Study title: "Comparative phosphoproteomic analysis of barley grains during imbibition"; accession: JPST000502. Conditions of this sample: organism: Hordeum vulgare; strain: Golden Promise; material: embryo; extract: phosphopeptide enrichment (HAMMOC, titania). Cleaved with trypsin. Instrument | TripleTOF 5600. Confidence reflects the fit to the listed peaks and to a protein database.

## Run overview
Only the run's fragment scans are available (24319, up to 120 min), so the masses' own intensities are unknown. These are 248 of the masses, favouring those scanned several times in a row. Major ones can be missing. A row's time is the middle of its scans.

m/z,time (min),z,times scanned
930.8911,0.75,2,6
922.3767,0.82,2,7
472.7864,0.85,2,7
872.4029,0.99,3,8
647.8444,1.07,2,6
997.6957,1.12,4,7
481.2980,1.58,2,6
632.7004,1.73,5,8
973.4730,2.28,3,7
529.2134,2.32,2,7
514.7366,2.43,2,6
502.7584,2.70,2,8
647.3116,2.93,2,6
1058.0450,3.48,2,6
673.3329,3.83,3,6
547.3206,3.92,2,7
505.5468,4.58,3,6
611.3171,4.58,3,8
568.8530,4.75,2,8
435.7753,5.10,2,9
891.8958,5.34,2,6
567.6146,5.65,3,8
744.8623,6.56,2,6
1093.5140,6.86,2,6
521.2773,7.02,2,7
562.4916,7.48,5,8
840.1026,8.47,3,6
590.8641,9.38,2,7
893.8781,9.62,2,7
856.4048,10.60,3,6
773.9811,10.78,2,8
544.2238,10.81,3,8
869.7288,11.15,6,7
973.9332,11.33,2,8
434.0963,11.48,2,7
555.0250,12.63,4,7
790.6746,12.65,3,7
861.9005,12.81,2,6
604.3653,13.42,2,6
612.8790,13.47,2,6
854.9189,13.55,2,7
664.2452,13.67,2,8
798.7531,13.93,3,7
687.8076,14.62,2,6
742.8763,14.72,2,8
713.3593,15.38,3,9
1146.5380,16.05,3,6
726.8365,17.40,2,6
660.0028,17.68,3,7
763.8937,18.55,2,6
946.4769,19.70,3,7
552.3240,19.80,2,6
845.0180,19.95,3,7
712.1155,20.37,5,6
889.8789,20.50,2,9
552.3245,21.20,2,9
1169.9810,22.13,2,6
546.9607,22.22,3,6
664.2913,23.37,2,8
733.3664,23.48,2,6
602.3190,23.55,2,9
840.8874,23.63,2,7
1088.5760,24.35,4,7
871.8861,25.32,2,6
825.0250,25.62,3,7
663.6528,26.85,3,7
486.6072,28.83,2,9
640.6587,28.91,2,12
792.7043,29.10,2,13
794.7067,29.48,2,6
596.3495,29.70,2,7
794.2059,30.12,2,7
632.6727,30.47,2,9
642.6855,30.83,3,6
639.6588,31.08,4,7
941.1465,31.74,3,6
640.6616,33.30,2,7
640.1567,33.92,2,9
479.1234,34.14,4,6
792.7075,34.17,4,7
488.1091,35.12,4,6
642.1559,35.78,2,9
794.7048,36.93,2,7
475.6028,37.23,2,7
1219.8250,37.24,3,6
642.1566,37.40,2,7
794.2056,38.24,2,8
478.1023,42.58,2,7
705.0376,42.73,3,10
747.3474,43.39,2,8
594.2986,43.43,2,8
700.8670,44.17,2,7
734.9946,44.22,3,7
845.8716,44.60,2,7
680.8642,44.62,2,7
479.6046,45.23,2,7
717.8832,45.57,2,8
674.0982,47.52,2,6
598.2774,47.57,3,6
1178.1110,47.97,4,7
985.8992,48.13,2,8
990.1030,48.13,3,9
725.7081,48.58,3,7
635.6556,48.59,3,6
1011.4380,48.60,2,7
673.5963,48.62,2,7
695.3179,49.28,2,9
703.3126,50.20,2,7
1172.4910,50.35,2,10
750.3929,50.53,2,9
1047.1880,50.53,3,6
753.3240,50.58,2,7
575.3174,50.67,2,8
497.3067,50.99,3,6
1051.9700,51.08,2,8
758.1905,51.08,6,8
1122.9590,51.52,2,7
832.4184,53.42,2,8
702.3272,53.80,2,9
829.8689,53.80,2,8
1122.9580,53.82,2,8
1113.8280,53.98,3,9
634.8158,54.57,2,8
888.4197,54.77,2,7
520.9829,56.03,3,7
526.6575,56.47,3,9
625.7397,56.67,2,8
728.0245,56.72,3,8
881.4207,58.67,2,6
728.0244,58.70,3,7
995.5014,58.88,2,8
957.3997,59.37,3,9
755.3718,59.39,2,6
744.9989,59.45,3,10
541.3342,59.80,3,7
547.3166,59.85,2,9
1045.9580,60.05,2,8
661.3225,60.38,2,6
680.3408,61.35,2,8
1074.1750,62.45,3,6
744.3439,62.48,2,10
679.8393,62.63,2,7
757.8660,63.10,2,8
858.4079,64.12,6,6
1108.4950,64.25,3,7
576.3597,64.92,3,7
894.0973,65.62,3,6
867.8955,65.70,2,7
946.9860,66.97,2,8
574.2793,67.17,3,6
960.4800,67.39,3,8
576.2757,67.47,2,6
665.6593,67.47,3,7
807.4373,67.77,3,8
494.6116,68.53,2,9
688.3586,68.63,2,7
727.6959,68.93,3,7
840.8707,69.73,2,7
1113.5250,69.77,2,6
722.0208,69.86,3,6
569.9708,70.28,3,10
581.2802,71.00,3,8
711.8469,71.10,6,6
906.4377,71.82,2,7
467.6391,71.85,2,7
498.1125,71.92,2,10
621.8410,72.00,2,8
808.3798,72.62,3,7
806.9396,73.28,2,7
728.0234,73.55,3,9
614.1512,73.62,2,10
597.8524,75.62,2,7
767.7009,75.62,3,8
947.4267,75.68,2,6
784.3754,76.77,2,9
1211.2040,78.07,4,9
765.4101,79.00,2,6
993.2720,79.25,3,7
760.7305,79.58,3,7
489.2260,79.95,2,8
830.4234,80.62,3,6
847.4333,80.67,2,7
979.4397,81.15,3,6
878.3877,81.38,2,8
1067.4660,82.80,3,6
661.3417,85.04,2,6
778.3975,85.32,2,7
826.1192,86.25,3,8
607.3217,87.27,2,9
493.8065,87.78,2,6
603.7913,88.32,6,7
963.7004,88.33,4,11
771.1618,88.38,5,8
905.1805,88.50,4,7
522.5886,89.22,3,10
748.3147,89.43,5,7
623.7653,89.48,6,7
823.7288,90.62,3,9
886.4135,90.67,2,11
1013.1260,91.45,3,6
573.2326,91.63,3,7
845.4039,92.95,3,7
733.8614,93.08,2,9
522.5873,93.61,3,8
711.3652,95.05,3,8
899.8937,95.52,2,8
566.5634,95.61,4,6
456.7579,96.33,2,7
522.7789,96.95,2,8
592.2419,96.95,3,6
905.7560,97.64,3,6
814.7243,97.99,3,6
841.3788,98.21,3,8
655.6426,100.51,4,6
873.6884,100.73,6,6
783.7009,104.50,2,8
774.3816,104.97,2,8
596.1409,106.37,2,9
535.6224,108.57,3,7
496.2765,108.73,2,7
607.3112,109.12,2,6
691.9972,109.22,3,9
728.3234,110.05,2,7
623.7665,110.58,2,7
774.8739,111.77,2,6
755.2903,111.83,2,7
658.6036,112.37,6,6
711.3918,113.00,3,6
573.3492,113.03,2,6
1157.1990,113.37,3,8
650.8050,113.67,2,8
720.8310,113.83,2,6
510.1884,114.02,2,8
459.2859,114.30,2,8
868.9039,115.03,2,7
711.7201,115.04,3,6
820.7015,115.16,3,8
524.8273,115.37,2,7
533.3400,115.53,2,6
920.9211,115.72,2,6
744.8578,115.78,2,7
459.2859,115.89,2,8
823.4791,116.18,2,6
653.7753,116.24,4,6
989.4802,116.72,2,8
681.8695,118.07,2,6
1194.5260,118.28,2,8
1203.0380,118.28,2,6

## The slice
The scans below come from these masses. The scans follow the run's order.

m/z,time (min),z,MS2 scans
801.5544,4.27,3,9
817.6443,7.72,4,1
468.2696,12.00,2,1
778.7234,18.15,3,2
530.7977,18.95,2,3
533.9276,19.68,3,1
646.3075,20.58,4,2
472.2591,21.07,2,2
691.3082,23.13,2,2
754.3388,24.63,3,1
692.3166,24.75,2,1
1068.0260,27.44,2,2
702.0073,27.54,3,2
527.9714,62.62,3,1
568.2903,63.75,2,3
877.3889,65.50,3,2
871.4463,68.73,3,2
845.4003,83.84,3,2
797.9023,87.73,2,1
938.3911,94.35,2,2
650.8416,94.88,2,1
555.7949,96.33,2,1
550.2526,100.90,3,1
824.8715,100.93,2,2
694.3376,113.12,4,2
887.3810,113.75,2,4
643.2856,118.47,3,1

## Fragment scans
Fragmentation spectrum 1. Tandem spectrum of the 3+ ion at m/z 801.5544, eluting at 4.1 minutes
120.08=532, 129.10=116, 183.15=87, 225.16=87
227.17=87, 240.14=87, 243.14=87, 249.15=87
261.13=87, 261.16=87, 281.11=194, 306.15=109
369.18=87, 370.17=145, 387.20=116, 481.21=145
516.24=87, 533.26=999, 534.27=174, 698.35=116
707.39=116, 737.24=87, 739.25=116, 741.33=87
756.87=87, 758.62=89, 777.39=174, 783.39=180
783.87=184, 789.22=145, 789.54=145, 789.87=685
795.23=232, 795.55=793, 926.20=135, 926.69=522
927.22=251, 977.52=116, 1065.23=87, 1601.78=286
Match: unknown

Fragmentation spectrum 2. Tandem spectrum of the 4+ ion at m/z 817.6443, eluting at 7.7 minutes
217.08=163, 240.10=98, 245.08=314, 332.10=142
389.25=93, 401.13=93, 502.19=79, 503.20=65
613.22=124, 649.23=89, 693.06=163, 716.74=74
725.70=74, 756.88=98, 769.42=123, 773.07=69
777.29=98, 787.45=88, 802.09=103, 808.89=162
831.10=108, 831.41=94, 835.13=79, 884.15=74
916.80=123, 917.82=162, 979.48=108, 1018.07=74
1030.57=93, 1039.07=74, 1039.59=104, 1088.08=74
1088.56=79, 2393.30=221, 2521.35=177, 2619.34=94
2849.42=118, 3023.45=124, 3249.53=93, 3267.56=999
Match: DESSTEQSSAAPTGSVRPLSREKPT(+79.97)AELTR [60%]; or DESSTEQSSAAPTGS(+79.97)VRPLSREKPTAELTR [10%]; or DESSTEQSSAAPTGSVRPLS(+79.97)REKPTAELTR [5%]; or DESSTEQSSAAPT(+79.97)GSVRPLSREKPTAELTR [5%]
The doubt is over which residue is modified.
Explained peaks under the best match: 3267.56 p, 245.08 b2, 2393.30 y23-H3PO4, 2521.35 y24-H3PO4, 217.08 a2, 332.10 b3, 3023.45 y28, 769.42 y7-H3PO4, 916.80 y25 3+, 2849.42 y26, 831.10 y23 3+, 979.48 y27 3+, 802.09 y22 3+, 777.29 b7, 2619.34 y24, 389.25 y3, 401.13 b4-H2O, 649.23 b6, 502.19 b5-H2O, 725.70 y19 3+, 1039.07 y19-H3PO4 2+, 1088.08 y19 2+, 773.07 y21 3+

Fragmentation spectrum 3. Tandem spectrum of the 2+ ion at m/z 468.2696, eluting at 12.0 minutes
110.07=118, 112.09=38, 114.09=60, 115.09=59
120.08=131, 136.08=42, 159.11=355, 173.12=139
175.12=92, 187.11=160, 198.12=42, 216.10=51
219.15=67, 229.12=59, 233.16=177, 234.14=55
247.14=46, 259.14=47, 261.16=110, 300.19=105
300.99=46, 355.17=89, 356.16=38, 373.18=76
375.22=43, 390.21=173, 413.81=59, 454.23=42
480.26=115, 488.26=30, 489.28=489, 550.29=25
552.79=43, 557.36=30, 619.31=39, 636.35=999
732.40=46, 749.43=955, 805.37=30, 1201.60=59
Match: SVIFVNTR [99%]
Explained peaks: 636.35 y5, 749.43 y6, 489.28 y4, 159.11 a2, 233.16 internal-IF-CO, 390.21 y3, 187.11 b2, 120.08 imm F, 261.16 internal-IF, 300.19 b3, 175.12 y1, 373.18 y3-NH3, 216.10 internal-NT, 259.14 y2-NH3, 247.14 internal-FV, 732.40 y6-NH3, 375.22 y6 2+, 619.31 y5-NH3

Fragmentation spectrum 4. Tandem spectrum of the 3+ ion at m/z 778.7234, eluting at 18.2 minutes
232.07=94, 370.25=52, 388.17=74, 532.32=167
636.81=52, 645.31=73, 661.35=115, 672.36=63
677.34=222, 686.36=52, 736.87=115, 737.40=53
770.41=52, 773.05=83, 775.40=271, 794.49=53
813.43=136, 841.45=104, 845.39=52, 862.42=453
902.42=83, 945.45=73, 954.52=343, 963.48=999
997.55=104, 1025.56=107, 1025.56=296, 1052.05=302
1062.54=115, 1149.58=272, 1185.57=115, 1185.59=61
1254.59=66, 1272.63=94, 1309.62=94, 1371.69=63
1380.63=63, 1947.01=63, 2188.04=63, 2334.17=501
Match: AC(+57.02)GVTRPVIAC(+57.02)SVTSNEGSQLK [99%]
Explained peaks: 963.48 y9, 2334.17 p, 862.42 y8, 954.52 b9, 1052.05 y20 2+, 1149.58 y11, 775.40 y7, 677.34 b13-H2O 2+, 532.32 y5, 661.35 y6, 736.87 b14 2+, 1062.54 y10, 1025.56 b10, 841.45 b8, 1272.63 b12, 1309.62 y12, 232.07 b2, 773.05 p-NH3 3+, 388.17 b4, 645.31 b6, 945.45 y9-H2O, 1254.59 b12-H2O, 1371.69 b13, 2188.04 b21, 1380.63 y13, 1947.01 y18, 1185.59 b11, 370.25 y3-H2O, 636.81 b12 2+, 845.39 y8-NH3

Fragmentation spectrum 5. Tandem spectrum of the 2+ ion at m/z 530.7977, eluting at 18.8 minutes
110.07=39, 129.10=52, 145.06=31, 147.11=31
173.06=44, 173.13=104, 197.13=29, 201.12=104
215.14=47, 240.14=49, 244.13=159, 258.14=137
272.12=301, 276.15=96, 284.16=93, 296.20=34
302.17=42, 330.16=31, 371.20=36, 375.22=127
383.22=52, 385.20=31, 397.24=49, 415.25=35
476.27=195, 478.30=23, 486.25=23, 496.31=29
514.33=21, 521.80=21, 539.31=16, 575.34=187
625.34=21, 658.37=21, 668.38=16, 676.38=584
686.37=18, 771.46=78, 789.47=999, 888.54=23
Match: DGVLTVTVEK [95%]
Explained peaks: 789.47 y7, 676.38 y6, 272.12 b3, 476.27 y4, 575.34 y5, 244.13 a3, 258.14 y2-H2O, 375.22 y3, 276.15 y2, 771.46 y7-H2O, 129.10 y1-H2O, 215.14 internal-LT, 173.06 b2, 145.06 a2, 147.11 y1, 197.13 internal-LT-H2O, 486.25 b5, 888.54 y8, 521.80 p-H2O 2+, 658.37 y6-H2O, 686.37 b7

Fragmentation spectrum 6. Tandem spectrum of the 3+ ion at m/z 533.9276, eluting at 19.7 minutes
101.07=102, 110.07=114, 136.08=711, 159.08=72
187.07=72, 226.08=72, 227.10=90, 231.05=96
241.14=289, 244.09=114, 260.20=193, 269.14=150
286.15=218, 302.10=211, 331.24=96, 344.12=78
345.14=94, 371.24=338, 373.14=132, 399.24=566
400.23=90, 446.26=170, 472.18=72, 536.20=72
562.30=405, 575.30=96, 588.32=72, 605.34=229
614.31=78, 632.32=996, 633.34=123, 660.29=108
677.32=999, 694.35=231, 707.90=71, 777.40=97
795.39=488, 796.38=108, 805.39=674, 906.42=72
Match: REIYDQYGEDALK [90%]; or REIYDQYGEDAIK [10%]
I/L variants: identical fragment masses.
Explained peaks under the best match: 677.32 b5, 632.32 y6, 136.08 imm Y, 805.39 b6, 399.24 b3, 795.39 y7, 562.30 b4, 371.24 a3, 286.15 b2, 260.20 y2, 446.26 y4, 373.14 internal-GEDA, 244.09 internal-DQ, 660.29 b5-NH3, 101.07 imm Q, 331.24 y3, 575.30 y5, 614.31 y6-H2O, 906.42 y8-NH3, 187.07 internal-GE

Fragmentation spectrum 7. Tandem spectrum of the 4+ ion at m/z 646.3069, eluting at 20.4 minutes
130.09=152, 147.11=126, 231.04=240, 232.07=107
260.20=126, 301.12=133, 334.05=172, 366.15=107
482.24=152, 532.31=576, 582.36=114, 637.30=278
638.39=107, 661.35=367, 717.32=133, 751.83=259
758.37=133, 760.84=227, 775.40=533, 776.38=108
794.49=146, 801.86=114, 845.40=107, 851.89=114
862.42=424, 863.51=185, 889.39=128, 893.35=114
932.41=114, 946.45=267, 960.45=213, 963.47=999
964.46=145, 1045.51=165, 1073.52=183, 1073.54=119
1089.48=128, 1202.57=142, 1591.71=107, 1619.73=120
Compared with scan 4, the neutral mass is about 248.05 Da heavier. Shared peaks include that scan's y5, y6, y7, y8 and y9. Moved by the same mass, divided by the ion's charge: that scan's b6 to 893.35, b8 to 1089.48, b9 to 1202.57, b12 2+ to 760.84, b13 to 1619.73.
Match: AC(+305.07)GVTRPVIAC(+57.02)SVTSNEGSQLK [70%]
Explained peaks: 963.47 y9, 532.31 y5, 775.40 y7, 862.42 y8, 661.35 y6, 637.30 b10 2+, 946.45 y9-NH3, 751.83 b12-H2O 2+, 760.84 b12 2+, 1045.51 y10-NH3, 130.09 y1-NH3, 482.24 y9 2+, 1202.57 b9, 301.12 internal-NEG, 717.32 b11 2+, 758.37 y7-NH3, 1089.48 b8, 147.11 y1, 260.20 y2, 1619.73 b13, 801.86 b13-NH3 2+, 851.89 b14-H2O 2+, 893.35 b6, 232.07 internal-AC(+57.02), 845.40 y8-NH3

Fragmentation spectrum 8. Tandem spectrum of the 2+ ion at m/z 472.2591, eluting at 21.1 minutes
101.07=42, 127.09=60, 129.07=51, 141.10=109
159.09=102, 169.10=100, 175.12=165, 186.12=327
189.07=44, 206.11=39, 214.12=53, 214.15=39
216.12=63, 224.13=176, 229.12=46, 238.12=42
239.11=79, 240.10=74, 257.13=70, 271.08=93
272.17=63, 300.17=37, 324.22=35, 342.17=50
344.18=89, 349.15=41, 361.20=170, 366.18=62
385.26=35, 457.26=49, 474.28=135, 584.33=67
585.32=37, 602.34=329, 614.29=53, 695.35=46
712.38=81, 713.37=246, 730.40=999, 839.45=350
Match: NVQQLWR [99%]
Explained peaks: 730.40 y5, 602.34 y4, 186.12 a2, 713.37 y5-NH3, 361.20 y2, 175.12 y1, 474.28 y3, 159.09 imm W, 344.18 y2-NH3, 584.33 y4-H2O, 214.12 b2, 457.26 y3-NH3, 585.32 y4-NH3

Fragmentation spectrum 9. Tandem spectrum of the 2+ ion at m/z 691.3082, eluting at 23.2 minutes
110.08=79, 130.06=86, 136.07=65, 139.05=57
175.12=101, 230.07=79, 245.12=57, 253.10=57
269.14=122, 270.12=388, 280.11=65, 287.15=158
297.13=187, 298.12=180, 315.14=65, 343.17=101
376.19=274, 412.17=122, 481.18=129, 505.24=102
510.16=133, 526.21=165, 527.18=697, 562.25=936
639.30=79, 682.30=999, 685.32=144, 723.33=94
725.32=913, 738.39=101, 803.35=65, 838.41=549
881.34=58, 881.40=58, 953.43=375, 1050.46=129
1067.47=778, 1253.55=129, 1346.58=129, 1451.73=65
Match: QWNDLYGEGGSR [99%]
Explained peaks: 682.30 p-H2O 2+, 562.25 y6, 725.32 y7, 1067.47 y10, 527.18 b4-NH3, 838.41 y8, 953.43 y9, 376.19 y4, 297.13 b2-H2O, 298.12 b2-NH3, 526.21 b4-H2O, 287.15 a2, 1050.46 y10-NH3, 1253.55 y11, 175.12 y1, 245.12 y2-NH3

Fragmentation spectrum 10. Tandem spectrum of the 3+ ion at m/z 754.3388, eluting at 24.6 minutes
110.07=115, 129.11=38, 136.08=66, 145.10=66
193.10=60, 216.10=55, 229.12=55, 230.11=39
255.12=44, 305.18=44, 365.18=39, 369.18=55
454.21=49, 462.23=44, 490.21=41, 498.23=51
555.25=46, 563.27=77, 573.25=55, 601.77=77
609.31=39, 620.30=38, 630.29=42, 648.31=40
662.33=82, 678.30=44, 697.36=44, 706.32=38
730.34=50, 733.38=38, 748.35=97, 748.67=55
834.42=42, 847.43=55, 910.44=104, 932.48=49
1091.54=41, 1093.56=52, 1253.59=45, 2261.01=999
Match: LDFSQLHS(+79.97)PDGHNAVGSNTGK [90%]
Explained peaks: 2261.01 p, 110.07 imm H, 910.44 b8-H3PO4, 748.35 p-H2O 3+, 662.33 y7, 563.27 y6, 748.67 p-NH3 3+, 229.12 b2, 847.43 y9, 730.34 y15-H3PO4 2+, 1253.59 y13, 678.30 y19 3+, 305.18 y3, 733.38 y8

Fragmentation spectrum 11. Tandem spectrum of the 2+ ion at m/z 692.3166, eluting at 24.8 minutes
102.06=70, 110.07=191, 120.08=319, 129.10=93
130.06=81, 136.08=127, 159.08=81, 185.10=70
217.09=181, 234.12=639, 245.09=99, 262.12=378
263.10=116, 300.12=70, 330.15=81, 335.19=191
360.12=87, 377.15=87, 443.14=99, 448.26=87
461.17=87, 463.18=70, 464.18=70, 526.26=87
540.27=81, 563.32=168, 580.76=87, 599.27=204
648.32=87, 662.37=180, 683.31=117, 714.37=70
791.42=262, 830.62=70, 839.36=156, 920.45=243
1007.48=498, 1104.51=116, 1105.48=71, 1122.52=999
Match: NFDSEEVDLTSK [99%]
Explained peaks: 1122.52 y10, 234.12 a2, 1007.48 y9, 262.12 b2, 120.08 imm F, 791.42 y7, 920.45 y8, 335.19 y3, 662.37 y6, 683.31 p-H2O 2+, 1104.51 y10-H2O, 245.09 b2-NH3, 129.10 y1-H2O, 360.12 b3-NH3, 377.15 b3, 1105.48 y10-NH3, 102.06 imm E, 464.18 b4

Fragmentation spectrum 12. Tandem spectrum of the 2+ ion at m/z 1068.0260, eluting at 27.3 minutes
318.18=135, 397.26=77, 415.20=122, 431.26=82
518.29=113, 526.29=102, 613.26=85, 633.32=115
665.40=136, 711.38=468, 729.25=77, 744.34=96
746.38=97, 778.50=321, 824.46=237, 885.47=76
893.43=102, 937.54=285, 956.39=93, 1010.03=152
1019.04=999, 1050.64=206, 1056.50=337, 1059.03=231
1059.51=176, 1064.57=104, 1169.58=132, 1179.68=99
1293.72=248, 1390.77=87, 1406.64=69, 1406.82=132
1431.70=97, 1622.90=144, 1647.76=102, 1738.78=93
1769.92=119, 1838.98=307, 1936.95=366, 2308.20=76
Match: TPS(+79.97)FSELNEILLGQEHLK [65%]; or T(+79.97)PSFSELNEILLGQEHLK [35%]
The doubt is over which residue is modified.
Explained peaks under the best match: 1019.04 p-H3PO4 2+, 711.38 y6, 1936.95 y16, 1838.98 y16-H3PO4, 937.54 y8, 1293.72 y11, 824.46 y7, 1059.03 p-H2O 2+, 1050.64 y9, 1059.51 p-NH3 2+, 1622.90 y14, 1406.82 y12, 415.20 b4-H3PO4, 1769.92 y15, 526.29 y4, 1179.68 y10, 956.39 b8, 1738.78 b15, 397.26 y3, 729.25 b6, 885.47 y15 2+, 1406.64 b12-H2O

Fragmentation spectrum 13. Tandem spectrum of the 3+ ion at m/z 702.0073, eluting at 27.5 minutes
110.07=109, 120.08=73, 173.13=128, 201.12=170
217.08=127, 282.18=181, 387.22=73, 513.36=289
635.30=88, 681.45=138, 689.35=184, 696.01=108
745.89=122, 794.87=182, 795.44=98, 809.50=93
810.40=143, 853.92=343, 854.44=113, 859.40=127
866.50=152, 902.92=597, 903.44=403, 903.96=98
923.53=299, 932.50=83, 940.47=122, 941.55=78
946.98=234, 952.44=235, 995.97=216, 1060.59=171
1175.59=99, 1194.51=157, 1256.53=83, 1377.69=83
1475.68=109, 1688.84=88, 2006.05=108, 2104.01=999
Match: LSVSEISDDHGGGAVS(+79.97)PLRK [99%]
Explained peaks: 2104.01 p, 902.92 y17 2+, 853.92 y17-H3PO4 2+, 923.53 y10-H3PO4, 513.36 y4, 952.44 y18 2+, 946.98 y19-H3PO4 2+, 995.97 y19 2+, 689.35 y14-H3PO4 2+, 794.87 y15 2+, 282.18 b3-H2O, 1060.59 y11-H3PO4, 201.12 b2, 866.50 y9-H3PO4, 810.40 y16-H3PO4 2+, 681.45 y6-H3PO4, 173.13 a2, 217.08 internal-SE, 859.40 y16 2+, 745.89 y15-H3PO4 2+, 1475.68 y14, 696.01 p-H2O 3+, 809.50 y8-H3PO4, 635.30 y18 3+, 1377.69 y14-H3PO4, 387.22 b4

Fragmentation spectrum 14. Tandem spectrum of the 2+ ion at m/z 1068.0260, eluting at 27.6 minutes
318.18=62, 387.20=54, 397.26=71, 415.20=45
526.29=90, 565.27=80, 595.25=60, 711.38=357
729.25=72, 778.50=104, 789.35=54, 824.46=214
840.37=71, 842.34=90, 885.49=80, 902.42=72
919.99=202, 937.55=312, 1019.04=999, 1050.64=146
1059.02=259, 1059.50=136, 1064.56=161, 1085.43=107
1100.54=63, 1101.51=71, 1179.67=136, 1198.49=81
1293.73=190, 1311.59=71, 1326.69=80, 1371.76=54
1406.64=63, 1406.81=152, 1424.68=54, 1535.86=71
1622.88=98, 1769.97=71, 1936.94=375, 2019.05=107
Match: TPS(+79.97)FSELNEILLGQEHLK [90%]; or T(+79.97)PSFSELNEILLGQEHLK [10%]
The doubt is over which residue is modified.
Explained peaks under the best match: 1019.04 p-H3PO4 2+, 1936.94 y16, 711.38 y6, 937.55 y8, 1059.02 p-H2O 2+, 824.46 y7, 919.99 y16-H3PO4 2+, 1293.73 y11, 1406.81 y12, 1050.64 y9, 1179.67 y10, 1059.50 p-NH3 2+, 1085.43 b9, 1622.88 y14, 526.29 y4, 842.34 b7, 1198.49 b10, 885.49 y15 2+, 1326.69 b12-H3PO4, 729.25 b6, 397.26 y3, 1311.59 b11, 1535.86 y13, 1769.97 y15, 1100.54 b10-H3PO4, 1406.64 b12-H2O, 1424.68 b12, 415.20 b4-H3PO4

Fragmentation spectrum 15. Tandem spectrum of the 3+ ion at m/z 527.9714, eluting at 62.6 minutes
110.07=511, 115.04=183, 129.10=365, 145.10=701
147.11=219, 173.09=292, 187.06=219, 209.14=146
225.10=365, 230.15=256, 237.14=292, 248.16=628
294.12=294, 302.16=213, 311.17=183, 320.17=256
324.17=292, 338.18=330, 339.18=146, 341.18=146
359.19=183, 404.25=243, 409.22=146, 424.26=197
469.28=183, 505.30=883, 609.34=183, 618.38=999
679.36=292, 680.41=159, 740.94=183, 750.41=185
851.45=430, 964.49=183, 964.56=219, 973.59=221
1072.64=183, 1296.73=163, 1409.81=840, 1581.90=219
Match: TAISHVQNLITGVTK [99%]
Explained peaks: 618.38 y6, 505.30 y5, 1409.81 y13, 145.10 a2, 248.16 y2, 110.07 imm H, 851.45 b8, 173.09 b2, 237.14 internal-HV, 324.17 internal-SHV, 230.15 y2-H2O, 404.25 y4, 973.59 y9, 147.11 y1, 1581.90 p, 359.19 internal-TGVT, 609.34 b6, 740.94 y14 2+, 1072.64 y10, 1296.73 y12, 209.14 internal-HV-CO, 409.22 internal-AISH

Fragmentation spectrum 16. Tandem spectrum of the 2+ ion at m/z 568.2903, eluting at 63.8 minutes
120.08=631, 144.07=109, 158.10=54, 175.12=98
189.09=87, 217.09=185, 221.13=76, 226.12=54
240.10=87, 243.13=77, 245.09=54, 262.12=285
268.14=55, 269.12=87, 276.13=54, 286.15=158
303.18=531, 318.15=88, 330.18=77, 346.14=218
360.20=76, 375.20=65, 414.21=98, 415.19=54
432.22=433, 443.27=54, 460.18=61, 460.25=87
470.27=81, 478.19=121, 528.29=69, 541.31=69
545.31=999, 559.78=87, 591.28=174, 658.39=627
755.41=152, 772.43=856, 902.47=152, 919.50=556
Match: DTFNLLEQR [99%]
Explained peaks: 545.31 y4, 772.43 y6, 120.08 imm F, 658.39 y5, 919.50 y7, 303.18 y2, 432.22 y3, 262.12 internal-FN, 346.14 b3-H2O, 217.09 b2, 591.28 b5, 286.15 y2-NH3, 755.41 y6-NH3, 902.47 y7-NH3, 478.19 b4, 175.12 y1, 414.21 y3-H2O, 189.09 a2, 460.25 y7 2+, 559.78 p-NH3 2+, 528.29 y4-NH3, 375.20 internal-FNL, 460.18 b4-H2O, 415.19 y3-NH3

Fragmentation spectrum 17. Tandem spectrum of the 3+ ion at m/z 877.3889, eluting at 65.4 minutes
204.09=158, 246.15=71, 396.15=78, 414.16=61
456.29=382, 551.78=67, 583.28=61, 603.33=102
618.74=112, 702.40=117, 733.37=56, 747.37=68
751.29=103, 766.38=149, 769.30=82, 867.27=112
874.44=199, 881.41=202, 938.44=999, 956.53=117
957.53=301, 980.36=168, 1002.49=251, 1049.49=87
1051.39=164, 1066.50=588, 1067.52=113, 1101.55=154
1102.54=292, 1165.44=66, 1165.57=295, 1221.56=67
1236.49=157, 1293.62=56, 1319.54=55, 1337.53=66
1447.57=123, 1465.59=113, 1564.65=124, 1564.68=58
Match: AGDST(+79.97)PEELANATQVQGDYM(+15.99)PIAR [70%]; or AGDS(+79.97)TPEELANATQVQGDYM(+15.99)PIAR [30%]
The doubt is over which residue is modified.
Explained peaks under the best match: 938.44 y8, 1066.50 y9, 456.29 y4, 1165.57 y10, 1002.49 y18-H2O 2+, 881.41 y7, 874.44 y8-CH4SO, 980.36 b9, 1051.39 b10, 1236.49 b12, 766.38 y6, 1564.65 b15, 1447.57 b14-H2O, 702.40 y6-CH4SO, 1465.59 b14, 867.27 b8, 603.33 y5, 1049.49 y9-NH3, 769.30 b8-H3PO4, 246.15 y2, 1165.44 b11, 1337.53 b13, 583.28 y10 2+, 414.16 b5-H3PO4, 1293.62 y11, 733.37 y13 2+

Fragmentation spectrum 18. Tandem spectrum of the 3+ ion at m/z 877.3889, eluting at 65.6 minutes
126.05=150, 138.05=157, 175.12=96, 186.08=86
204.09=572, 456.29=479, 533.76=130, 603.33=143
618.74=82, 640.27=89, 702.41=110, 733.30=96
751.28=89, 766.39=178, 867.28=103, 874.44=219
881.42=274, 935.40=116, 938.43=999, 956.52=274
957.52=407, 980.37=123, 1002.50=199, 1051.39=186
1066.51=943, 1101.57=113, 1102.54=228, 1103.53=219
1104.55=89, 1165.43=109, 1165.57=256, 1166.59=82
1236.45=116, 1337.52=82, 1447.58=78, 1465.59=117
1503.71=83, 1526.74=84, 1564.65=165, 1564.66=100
Match: AGDST(+79.97)PEELANATQVQGDYM(+15.99)PIAR [70%]; or AGDS(+79.97)TPEELANATQVQGDYM(+15.99)PIAR [30%]
The doubt is over which residue is modified.
Explained peaks under the best match: 938.43 y8, 1066.51 y9, 456.29 y4, 881.42 y7, 1165.57 y10, 874.44 y8-CH4SO, 1002.50 y9-CH4SO, 1051.39 b10, 766.39 y6, 1564.65 b15, 603.33 y5, 533.76 y9 2+, 980.37 b9, 1465.59 b14, 1101.57 y10-CH4SO, 1165.43 b11, 867.28 b8, 175.12 y1, 640.27 b7-H3PO4, 1337.52 b13, 1447.58 b14-H2O

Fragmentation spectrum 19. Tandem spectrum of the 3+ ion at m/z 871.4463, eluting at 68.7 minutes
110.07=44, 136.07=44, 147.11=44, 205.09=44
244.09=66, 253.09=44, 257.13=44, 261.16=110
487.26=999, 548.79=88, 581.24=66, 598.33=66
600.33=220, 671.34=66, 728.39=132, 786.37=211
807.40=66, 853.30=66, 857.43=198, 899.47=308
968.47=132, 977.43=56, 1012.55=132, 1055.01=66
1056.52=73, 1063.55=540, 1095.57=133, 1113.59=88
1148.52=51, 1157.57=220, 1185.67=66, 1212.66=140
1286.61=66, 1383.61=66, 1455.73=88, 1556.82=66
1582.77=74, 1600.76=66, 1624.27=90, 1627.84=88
Match: REGSQLDLLTVNETAQEQLPENK [99%]
Explained peaks: 487.26 y4, 1063.55 b19 2+, 899.47 b8, 600.33 y5, 1157.57 y10, 786.37 b7, 857.43 y7, 1212.66 b11, 1095.57 b10-H2O, 728.39 y6, 968.47 y8-NH3, 1012.55 b9, 548.79 b10-NH3 2+, 1113.59 b10, 1455.73 b13, 1627.84 b15, 1582.77 y14-H2O, 1056.52 y9, 244.09 internal-NE, 598.33 b11-NH3 2+, 671.34 b6, 1055.01 b19-NH3 2+, 1286.61 y11, 1600.76 y14, 147.11 y1

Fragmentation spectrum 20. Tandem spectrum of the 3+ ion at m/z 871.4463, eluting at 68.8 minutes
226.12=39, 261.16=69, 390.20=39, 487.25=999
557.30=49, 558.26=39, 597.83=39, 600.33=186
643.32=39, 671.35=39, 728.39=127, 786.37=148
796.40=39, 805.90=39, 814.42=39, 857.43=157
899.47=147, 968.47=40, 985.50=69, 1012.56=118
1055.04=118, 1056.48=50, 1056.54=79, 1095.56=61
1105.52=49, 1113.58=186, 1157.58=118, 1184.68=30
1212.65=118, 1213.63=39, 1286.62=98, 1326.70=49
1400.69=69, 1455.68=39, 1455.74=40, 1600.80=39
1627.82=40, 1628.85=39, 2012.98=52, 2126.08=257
The same precursor as scan 19 and at about the same time. Shared peaks include that scan's b15, y4, y5, y6, y7, y9, y10 and y11.
Match: REGSQLDLLTVNETAQEQLPENK [99%]
Explained peaks: 487.25 y4, 2126.08 b19, 600.33 y5, 1113.58 b10, 857.43 y7, 786.37 b7, 899.47 b8, 728.39 y6, 1012.56 b9, 1055.04 b19-NH3 2+, 1157.58 y10, 1212.65 b11, 1286.62 y11, 1056.54 y9, 261.16 y2, 985.50 y8, 1400.69 y12, 1095.56 b10-H2O, 2012.98 b18, 1326.70 b12, 557.30 b10 2+, 1455.74 b13, 968.47 y8-NH3, 1627.82 b15, 558.26 b5, 805.90 b15-NH3 2+, 390.20 y3, 597.83 b11-H2O 2+, 671.35 b6, 814.42 b15 2+, 1600.80 y14

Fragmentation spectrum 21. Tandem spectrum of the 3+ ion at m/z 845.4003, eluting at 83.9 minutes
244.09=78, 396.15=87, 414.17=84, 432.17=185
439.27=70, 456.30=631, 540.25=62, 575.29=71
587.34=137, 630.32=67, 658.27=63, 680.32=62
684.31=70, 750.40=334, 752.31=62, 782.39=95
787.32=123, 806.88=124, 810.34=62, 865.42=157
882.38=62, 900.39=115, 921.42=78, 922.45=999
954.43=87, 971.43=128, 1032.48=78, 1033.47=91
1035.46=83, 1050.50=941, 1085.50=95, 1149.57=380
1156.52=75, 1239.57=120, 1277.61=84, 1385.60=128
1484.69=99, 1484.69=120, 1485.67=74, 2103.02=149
Match: AGDSTPEELANATQVQGDYMPIAR [99%]
Explained peaks: 922.45 y8, 1050.50 y9, 456.30 y4, 1149.57 y10, 750.40 y6, 432.17 b5, 865.42 y7, 2103.02 y19, 587.34 y5, 971.43 b10, 1385.60 b14, 787.32 b8, 900.39 b9, 1484.69 b15, 782.39 y14 2+, 1033.47 y9-NH3, 1277.61 y11, 244.09 b3, 1032.48 y9-H2O, 1156.52 b12, 575.29 y10 2+, 439.27 y4-NH3, 630.32 y11-H2O 2+, 658.27 b7, 882.38 b9-H2O

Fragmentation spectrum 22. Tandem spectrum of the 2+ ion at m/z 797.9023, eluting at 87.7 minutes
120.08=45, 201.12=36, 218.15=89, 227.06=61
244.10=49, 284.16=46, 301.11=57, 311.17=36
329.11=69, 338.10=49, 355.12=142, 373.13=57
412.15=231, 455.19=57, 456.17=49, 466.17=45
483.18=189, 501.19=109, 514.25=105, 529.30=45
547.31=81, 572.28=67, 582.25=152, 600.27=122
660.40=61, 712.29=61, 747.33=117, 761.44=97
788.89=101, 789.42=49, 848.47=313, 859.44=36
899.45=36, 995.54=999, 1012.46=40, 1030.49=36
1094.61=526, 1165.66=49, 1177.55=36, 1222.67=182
Match: EDQGAVFSTIETVAK [99%]
Explained peaks: 995.54 y9, 1094.61 y10, 848.47 y8, 412.15 b4-H2O, 483.18 b5-H2O, 1222.67 y12, 582.25 b6-H2O, 355.12 b3-H2O, 600.27 b6, 747.33 b7, 501.19 b5, 788.89 p-H2O 2+, 761.44 y7, 218.15 y2, 547.31 y5, 660.40 y6, 301.11 internal-DQG, 373.13 b3, 1165.66 y11, 120.08 imm F, 529.30 y5-H2O, 1030.49 b10-H2O, 1177.55 b11

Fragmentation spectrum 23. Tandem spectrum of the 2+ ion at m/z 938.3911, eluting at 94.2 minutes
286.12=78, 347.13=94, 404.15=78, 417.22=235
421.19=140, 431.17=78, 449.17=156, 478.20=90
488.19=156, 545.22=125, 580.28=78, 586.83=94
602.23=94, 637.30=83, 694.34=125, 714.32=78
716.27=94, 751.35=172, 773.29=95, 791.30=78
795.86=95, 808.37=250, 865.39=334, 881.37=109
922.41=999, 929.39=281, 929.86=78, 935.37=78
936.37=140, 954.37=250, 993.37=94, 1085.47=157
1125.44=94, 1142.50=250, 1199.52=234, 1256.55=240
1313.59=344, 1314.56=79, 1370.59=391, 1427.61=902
Match: GGGGGYGGGGGGYGGGGGGYGGQR [99%]
Explained peaks: 922.41 y11, 1427.61 y18, 1370.59 y17, 1313.59 y16, 865.39 y10, 929.39 p-H2O 2+, 808.37 y9, 954.37 b13, 1142.50 y13, 1256.55 y15, 417.22 y4, 1199.52 y14, 751.35 y8, 1085.47 y12, 449.17 b6, 488.19 b7-H2O, 421.19 a6, 936.37 b13-H2O, 881.37 y22 2+, 773.29 b12-H2O, 602.23 b9-H2O, 716.27 b11-H2O, 993.37 b14-H2O, 1125.44 b16, 637.30 y6, 929.86 p-NH3 2+, 286.12 b5, 431.17 b6-H2O, 580.28 y5, 714.32 y18 2+, 791.30 b12

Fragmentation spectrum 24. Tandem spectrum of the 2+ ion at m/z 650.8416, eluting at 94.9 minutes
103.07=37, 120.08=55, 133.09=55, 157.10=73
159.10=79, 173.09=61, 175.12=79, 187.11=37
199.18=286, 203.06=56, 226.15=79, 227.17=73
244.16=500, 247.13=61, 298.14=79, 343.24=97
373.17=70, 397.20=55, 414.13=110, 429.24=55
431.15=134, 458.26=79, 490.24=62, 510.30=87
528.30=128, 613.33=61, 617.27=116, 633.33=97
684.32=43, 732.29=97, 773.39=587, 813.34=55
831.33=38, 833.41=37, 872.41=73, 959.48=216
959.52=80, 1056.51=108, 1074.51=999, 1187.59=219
Match: LLDSVWEDVPK [99%]
Explained peaks: 1074.51 y9, 773.39 y6, 244.16 y2, 199.18 a2, 1187.59 y10, 959.48 y8, 431.15 internal-WED, 528.30 b5, 1056.51 y9-H2O, 343.24 y3, 510.30 b5-H2O, 226.15 y2-H2O, 458.26 y4, 227.17 b2, 203.06 internal-DS, 429.24 b4

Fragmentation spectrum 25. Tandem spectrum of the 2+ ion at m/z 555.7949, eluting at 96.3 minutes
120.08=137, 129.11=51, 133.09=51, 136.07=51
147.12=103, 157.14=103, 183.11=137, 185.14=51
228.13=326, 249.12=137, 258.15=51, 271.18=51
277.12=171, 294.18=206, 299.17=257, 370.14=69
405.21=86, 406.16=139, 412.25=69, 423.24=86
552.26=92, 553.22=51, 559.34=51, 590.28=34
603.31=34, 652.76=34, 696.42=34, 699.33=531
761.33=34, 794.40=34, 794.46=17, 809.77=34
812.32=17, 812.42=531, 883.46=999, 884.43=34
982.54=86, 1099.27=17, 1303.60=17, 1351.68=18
Match: GAVAIFEEFK [99%]
Explained peaks: 883.46 y7, 812.42 y6, 699.33 y5, 228.13 b3, 299.17 b4, 294.18 y2, 277.12 internal-FE, 120.08 imm F, 249.12 internal-FE-CO, 552.26 y4, 982.54 y8, 412.25 b5, 271.18 a4, 794.40 y6-H2O

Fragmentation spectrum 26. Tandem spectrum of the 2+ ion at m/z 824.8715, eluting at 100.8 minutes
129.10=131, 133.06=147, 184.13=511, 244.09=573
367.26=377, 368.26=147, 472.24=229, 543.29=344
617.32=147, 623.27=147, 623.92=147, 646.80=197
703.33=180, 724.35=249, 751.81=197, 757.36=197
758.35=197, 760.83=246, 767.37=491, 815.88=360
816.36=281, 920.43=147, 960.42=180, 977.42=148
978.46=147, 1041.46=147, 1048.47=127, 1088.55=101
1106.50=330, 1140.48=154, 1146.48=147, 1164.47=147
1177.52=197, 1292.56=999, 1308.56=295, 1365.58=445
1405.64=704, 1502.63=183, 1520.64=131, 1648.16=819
Match: DQLGEEGYREMGHK [98%]
Explained peaks: 1292.56 y11, 1405.64 y12, 244.09 b2, 767.37 y13 2+, 1365.58 b12, 815.88 p-H2O 2+, 1106.50 y9, 1308.56 b11, 816.36 p-NH3 2+, 472.24 y4, 758.35 y13-H2O 2+, 751.81 b13 2+, 1177.52 b10, 1502.63 b13, 703.33 y12 2+, 960.42 y8-NH3, 920.43 y7, 129.10 y1-H2O, 1048.47 b9

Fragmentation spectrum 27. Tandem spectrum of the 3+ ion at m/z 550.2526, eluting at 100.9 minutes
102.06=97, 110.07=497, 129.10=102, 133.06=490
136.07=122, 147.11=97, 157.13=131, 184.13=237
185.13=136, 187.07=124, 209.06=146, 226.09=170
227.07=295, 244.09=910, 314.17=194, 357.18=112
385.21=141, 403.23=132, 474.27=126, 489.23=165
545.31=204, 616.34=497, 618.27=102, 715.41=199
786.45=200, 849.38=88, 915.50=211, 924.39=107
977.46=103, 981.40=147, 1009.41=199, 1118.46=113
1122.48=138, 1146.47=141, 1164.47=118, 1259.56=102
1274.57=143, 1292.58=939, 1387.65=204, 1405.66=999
The same neutral mass as scan 26, in a different charge state and at about the same time. Shared peaks include that scan's b2, y11 and y12.
Match: DQLGEEGYREMGHK [90%]
Explained peaks: 1405.66 y12, 1292.58 y11, 244.09 b2, 110.07 imm H, 227.07 b2-NH3, 1387.65 y12-H2O, 226.09 b2-H2O, 489.23 y8 2+, 1274.57 y11-H2O, 187.07 internal-GE, 136.07 imm Y, 357.18 b3, 977.46 y8, 129.10 y1-H2O, 618.27 y10 2+, 102.06 imm E, 147.11 y1

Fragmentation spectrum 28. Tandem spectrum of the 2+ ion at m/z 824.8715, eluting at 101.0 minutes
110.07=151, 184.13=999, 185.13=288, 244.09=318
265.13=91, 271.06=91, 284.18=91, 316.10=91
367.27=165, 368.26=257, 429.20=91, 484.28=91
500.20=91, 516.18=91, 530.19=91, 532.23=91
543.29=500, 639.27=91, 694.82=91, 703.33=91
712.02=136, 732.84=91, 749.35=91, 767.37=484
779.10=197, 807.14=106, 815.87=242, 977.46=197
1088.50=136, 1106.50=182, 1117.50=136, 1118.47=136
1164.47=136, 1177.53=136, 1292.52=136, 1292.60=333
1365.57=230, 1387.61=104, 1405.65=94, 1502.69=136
The same precursor as scan 26 and at about the same time. Recurring here: that scan's b2, b10, b12, y9, y12, y12 2+ and y13 2+.
Match: DQLGEEGYREMGHK [90%]
Explained peaks: 767.37 y13 2+, 244.09 b2, 815.87 p-H2O 2+, 1365.57 b12, 977.46 y8, 1106.50 y9, 110.07 imm H, 1088.50 y9-H2O, 1177.53 b10, 1405.65 y12, 284.18 y2, 429.20 internal-LGEE, 694.82 y12-NH3 2+, 703.33 y12 2+

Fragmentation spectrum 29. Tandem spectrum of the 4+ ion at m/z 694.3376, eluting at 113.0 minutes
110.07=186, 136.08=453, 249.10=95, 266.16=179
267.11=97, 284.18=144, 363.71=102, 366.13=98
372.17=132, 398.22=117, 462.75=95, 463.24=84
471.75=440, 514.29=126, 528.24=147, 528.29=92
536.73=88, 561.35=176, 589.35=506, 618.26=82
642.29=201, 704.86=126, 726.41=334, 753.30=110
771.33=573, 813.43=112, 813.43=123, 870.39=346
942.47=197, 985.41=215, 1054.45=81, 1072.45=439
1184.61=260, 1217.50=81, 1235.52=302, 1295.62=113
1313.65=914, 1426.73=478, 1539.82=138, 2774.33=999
Match: RLTAFHSEIEELLYSDVENDEHK [99%]
Explained peaks: 2774.33 p, 1313.65 b11, 771.33 y6, 589.35 b5, 1426.73 b12, 136.08 imm Y, 471.75 b8 2+, 1072.45 y9, 870.39 y7, 726.41 b6, 1235.52 y10, 1184.61 b10, 985.41 y8, 642.29 y5, 942.47 b8, 110.07 imm H, 266.16 y2-H2O, 561.35 a5, 528.24 y4, 284.18 y2, 1539.82 b13, 372.17 internal-EIE, 704.86 b12-H2O 2+, 813.43 b7, 398.22 b7-H2O 2+, 1295.62 b11-H2O, 363.71 b6 2+, 366.13 internal-YSD, 267.11 internal-EH, 249.10 internal-EH-H2O, 462.75 b8-H2O 2+, 528.29 b9 2+, 536.73 y9 2+, 463.24 b8-NH3 2+, 618.26 y10 2+, 1054.45 y9-H2O, 1217.50 y10-H2O

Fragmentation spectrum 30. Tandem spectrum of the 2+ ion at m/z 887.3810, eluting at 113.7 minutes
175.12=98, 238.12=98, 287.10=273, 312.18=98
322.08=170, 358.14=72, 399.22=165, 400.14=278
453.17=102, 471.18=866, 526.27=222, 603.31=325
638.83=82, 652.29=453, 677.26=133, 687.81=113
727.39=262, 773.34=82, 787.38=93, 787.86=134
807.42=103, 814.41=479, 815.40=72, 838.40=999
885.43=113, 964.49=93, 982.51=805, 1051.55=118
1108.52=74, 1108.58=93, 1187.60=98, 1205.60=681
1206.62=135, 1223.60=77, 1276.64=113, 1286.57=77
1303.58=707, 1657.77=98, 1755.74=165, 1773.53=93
Match: (+42.01)-ADGNAPGS(+79.97)PASSLQSHR [99%]
Explained peaks: 838.40 p-H3PO4 2+, 471.18 b5, 982.51 y9, 1303.58 y12, 1205.60 y12-H3PO4, 814.41 y7, 652.29 y12 2+, 603.31 y12-H3PO4 2+, 400.14 b4, 287.10 internal-DGN, 727.39 y6, 526.27 y10-H3PO4 2+, 322.08 internal-PGS(+79.97), 399.22 y3, 1051.55 y10-H3PO4, 687.81 y13 2+, 1276.64 y13-H3PO4, 453.17 b5-H2O, 175.12 y1, 312.18 y2, 964.49 y9-H2O, 638.83 y13-H3PO4 2+, 773.34 y15 2+, 1286.57 y12-NH3, 358.14 internal-DGNA

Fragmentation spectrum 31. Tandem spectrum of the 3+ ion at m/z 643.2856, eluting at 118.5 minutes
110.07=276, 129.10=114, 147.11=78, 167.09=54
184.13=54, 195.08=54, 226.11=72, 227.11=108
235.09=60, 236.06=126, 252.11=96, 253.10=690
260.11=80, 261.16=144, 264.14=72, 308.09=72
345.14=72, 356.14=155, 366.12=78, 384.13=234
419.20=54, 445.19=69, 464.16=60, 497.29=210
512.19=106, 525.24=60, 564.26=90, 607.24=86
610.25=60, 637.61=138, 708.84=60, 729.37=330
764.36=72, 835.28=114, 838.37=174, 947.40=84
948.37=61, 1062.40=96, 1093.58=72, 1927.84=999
Match: DHMQYC(+57.02)INHPEEINK [99%]
Explained peaks: 1927.84 p, 253.10 b2, 729.37 y6, 110.07 imm H, 384.13 b3, 838.37 y13 2+, 356.14 a3, 261.16 y2, 637.61 p-NH3 3+, 835.28 b6, 512.19 b4, 252.11 internal-NH, 1062.40 b8, 147.11 y1, 366.12 b3-H2O, 764.36 y12-NH3 2+, 1093.58 y9, 948.37 b7, 235.09 b2-H2O, 708.84 y11 2+

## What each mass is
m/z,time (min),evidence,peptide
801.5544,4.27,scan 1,unlabelled
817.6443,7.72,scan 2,DESSTEQSSAAPTGSVRPLSREKPT(+79.97)AELTR (site uncertain)
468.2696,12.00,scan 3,SVIFVNTR
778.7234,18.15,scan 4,AC(+57.02)GVTRPVIAC(+57.02)SVTSNEGSQLK
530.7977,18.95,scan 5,DGVLTVTVEK
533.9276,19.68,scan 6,REIYDQYGEDALK
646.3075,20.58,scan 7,AC(+305.07)GVTRPVIAC(+57.02)SVTSNEGSQLK (uncertain)
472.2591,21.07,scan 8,NVQQLWR
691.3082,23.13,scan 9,QWNDLYGEGGSR
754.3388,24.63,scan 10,LDFSQLHS(+79.97)PDGHNAVGSNTGK
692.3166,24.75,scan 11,NFDSEEVDLTSK
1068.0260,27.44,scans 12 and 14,TPS(+79.97)FSELNEILLGQEHLK (site uncertain)
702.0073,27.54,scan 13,LSVSEISDDHGGGAVS(+79.97)PLRK
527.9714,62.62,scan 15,TAISHVQNLITGVTK
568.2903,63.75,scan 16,DTFNLLEQR
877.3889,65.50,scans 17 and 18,AGDST(+79.97)PEELANATQVQGDYM(+15.99)PIAR (site uncertain)
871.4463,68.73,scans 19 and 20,REGSQLDLLTVNETAQEQLPENK
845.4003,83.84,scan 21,AGDSTPEELANATQVQGDYMPIAR
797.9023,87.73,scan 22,EDQGAVFSTIETVAK
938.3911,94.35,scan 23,GGGGGYGGGGGGYGGGGGGYGGQR
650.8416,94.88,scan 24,LLDSVWEDVPK
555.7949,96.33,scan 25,GAVAIFEEFK
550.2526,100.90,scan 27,DQLGEEGYREMGHK
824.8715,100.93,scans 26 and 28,DQLGEEGYREMGHK
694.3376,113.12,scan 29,RLTAFHSEIEELLYSDVENDEHK
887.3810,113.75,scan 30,(+42.01)-ADGNAPGS(+79.97)PASSLQSHR
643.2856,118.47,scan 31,DHMQYC(+57.02)INHPEEINK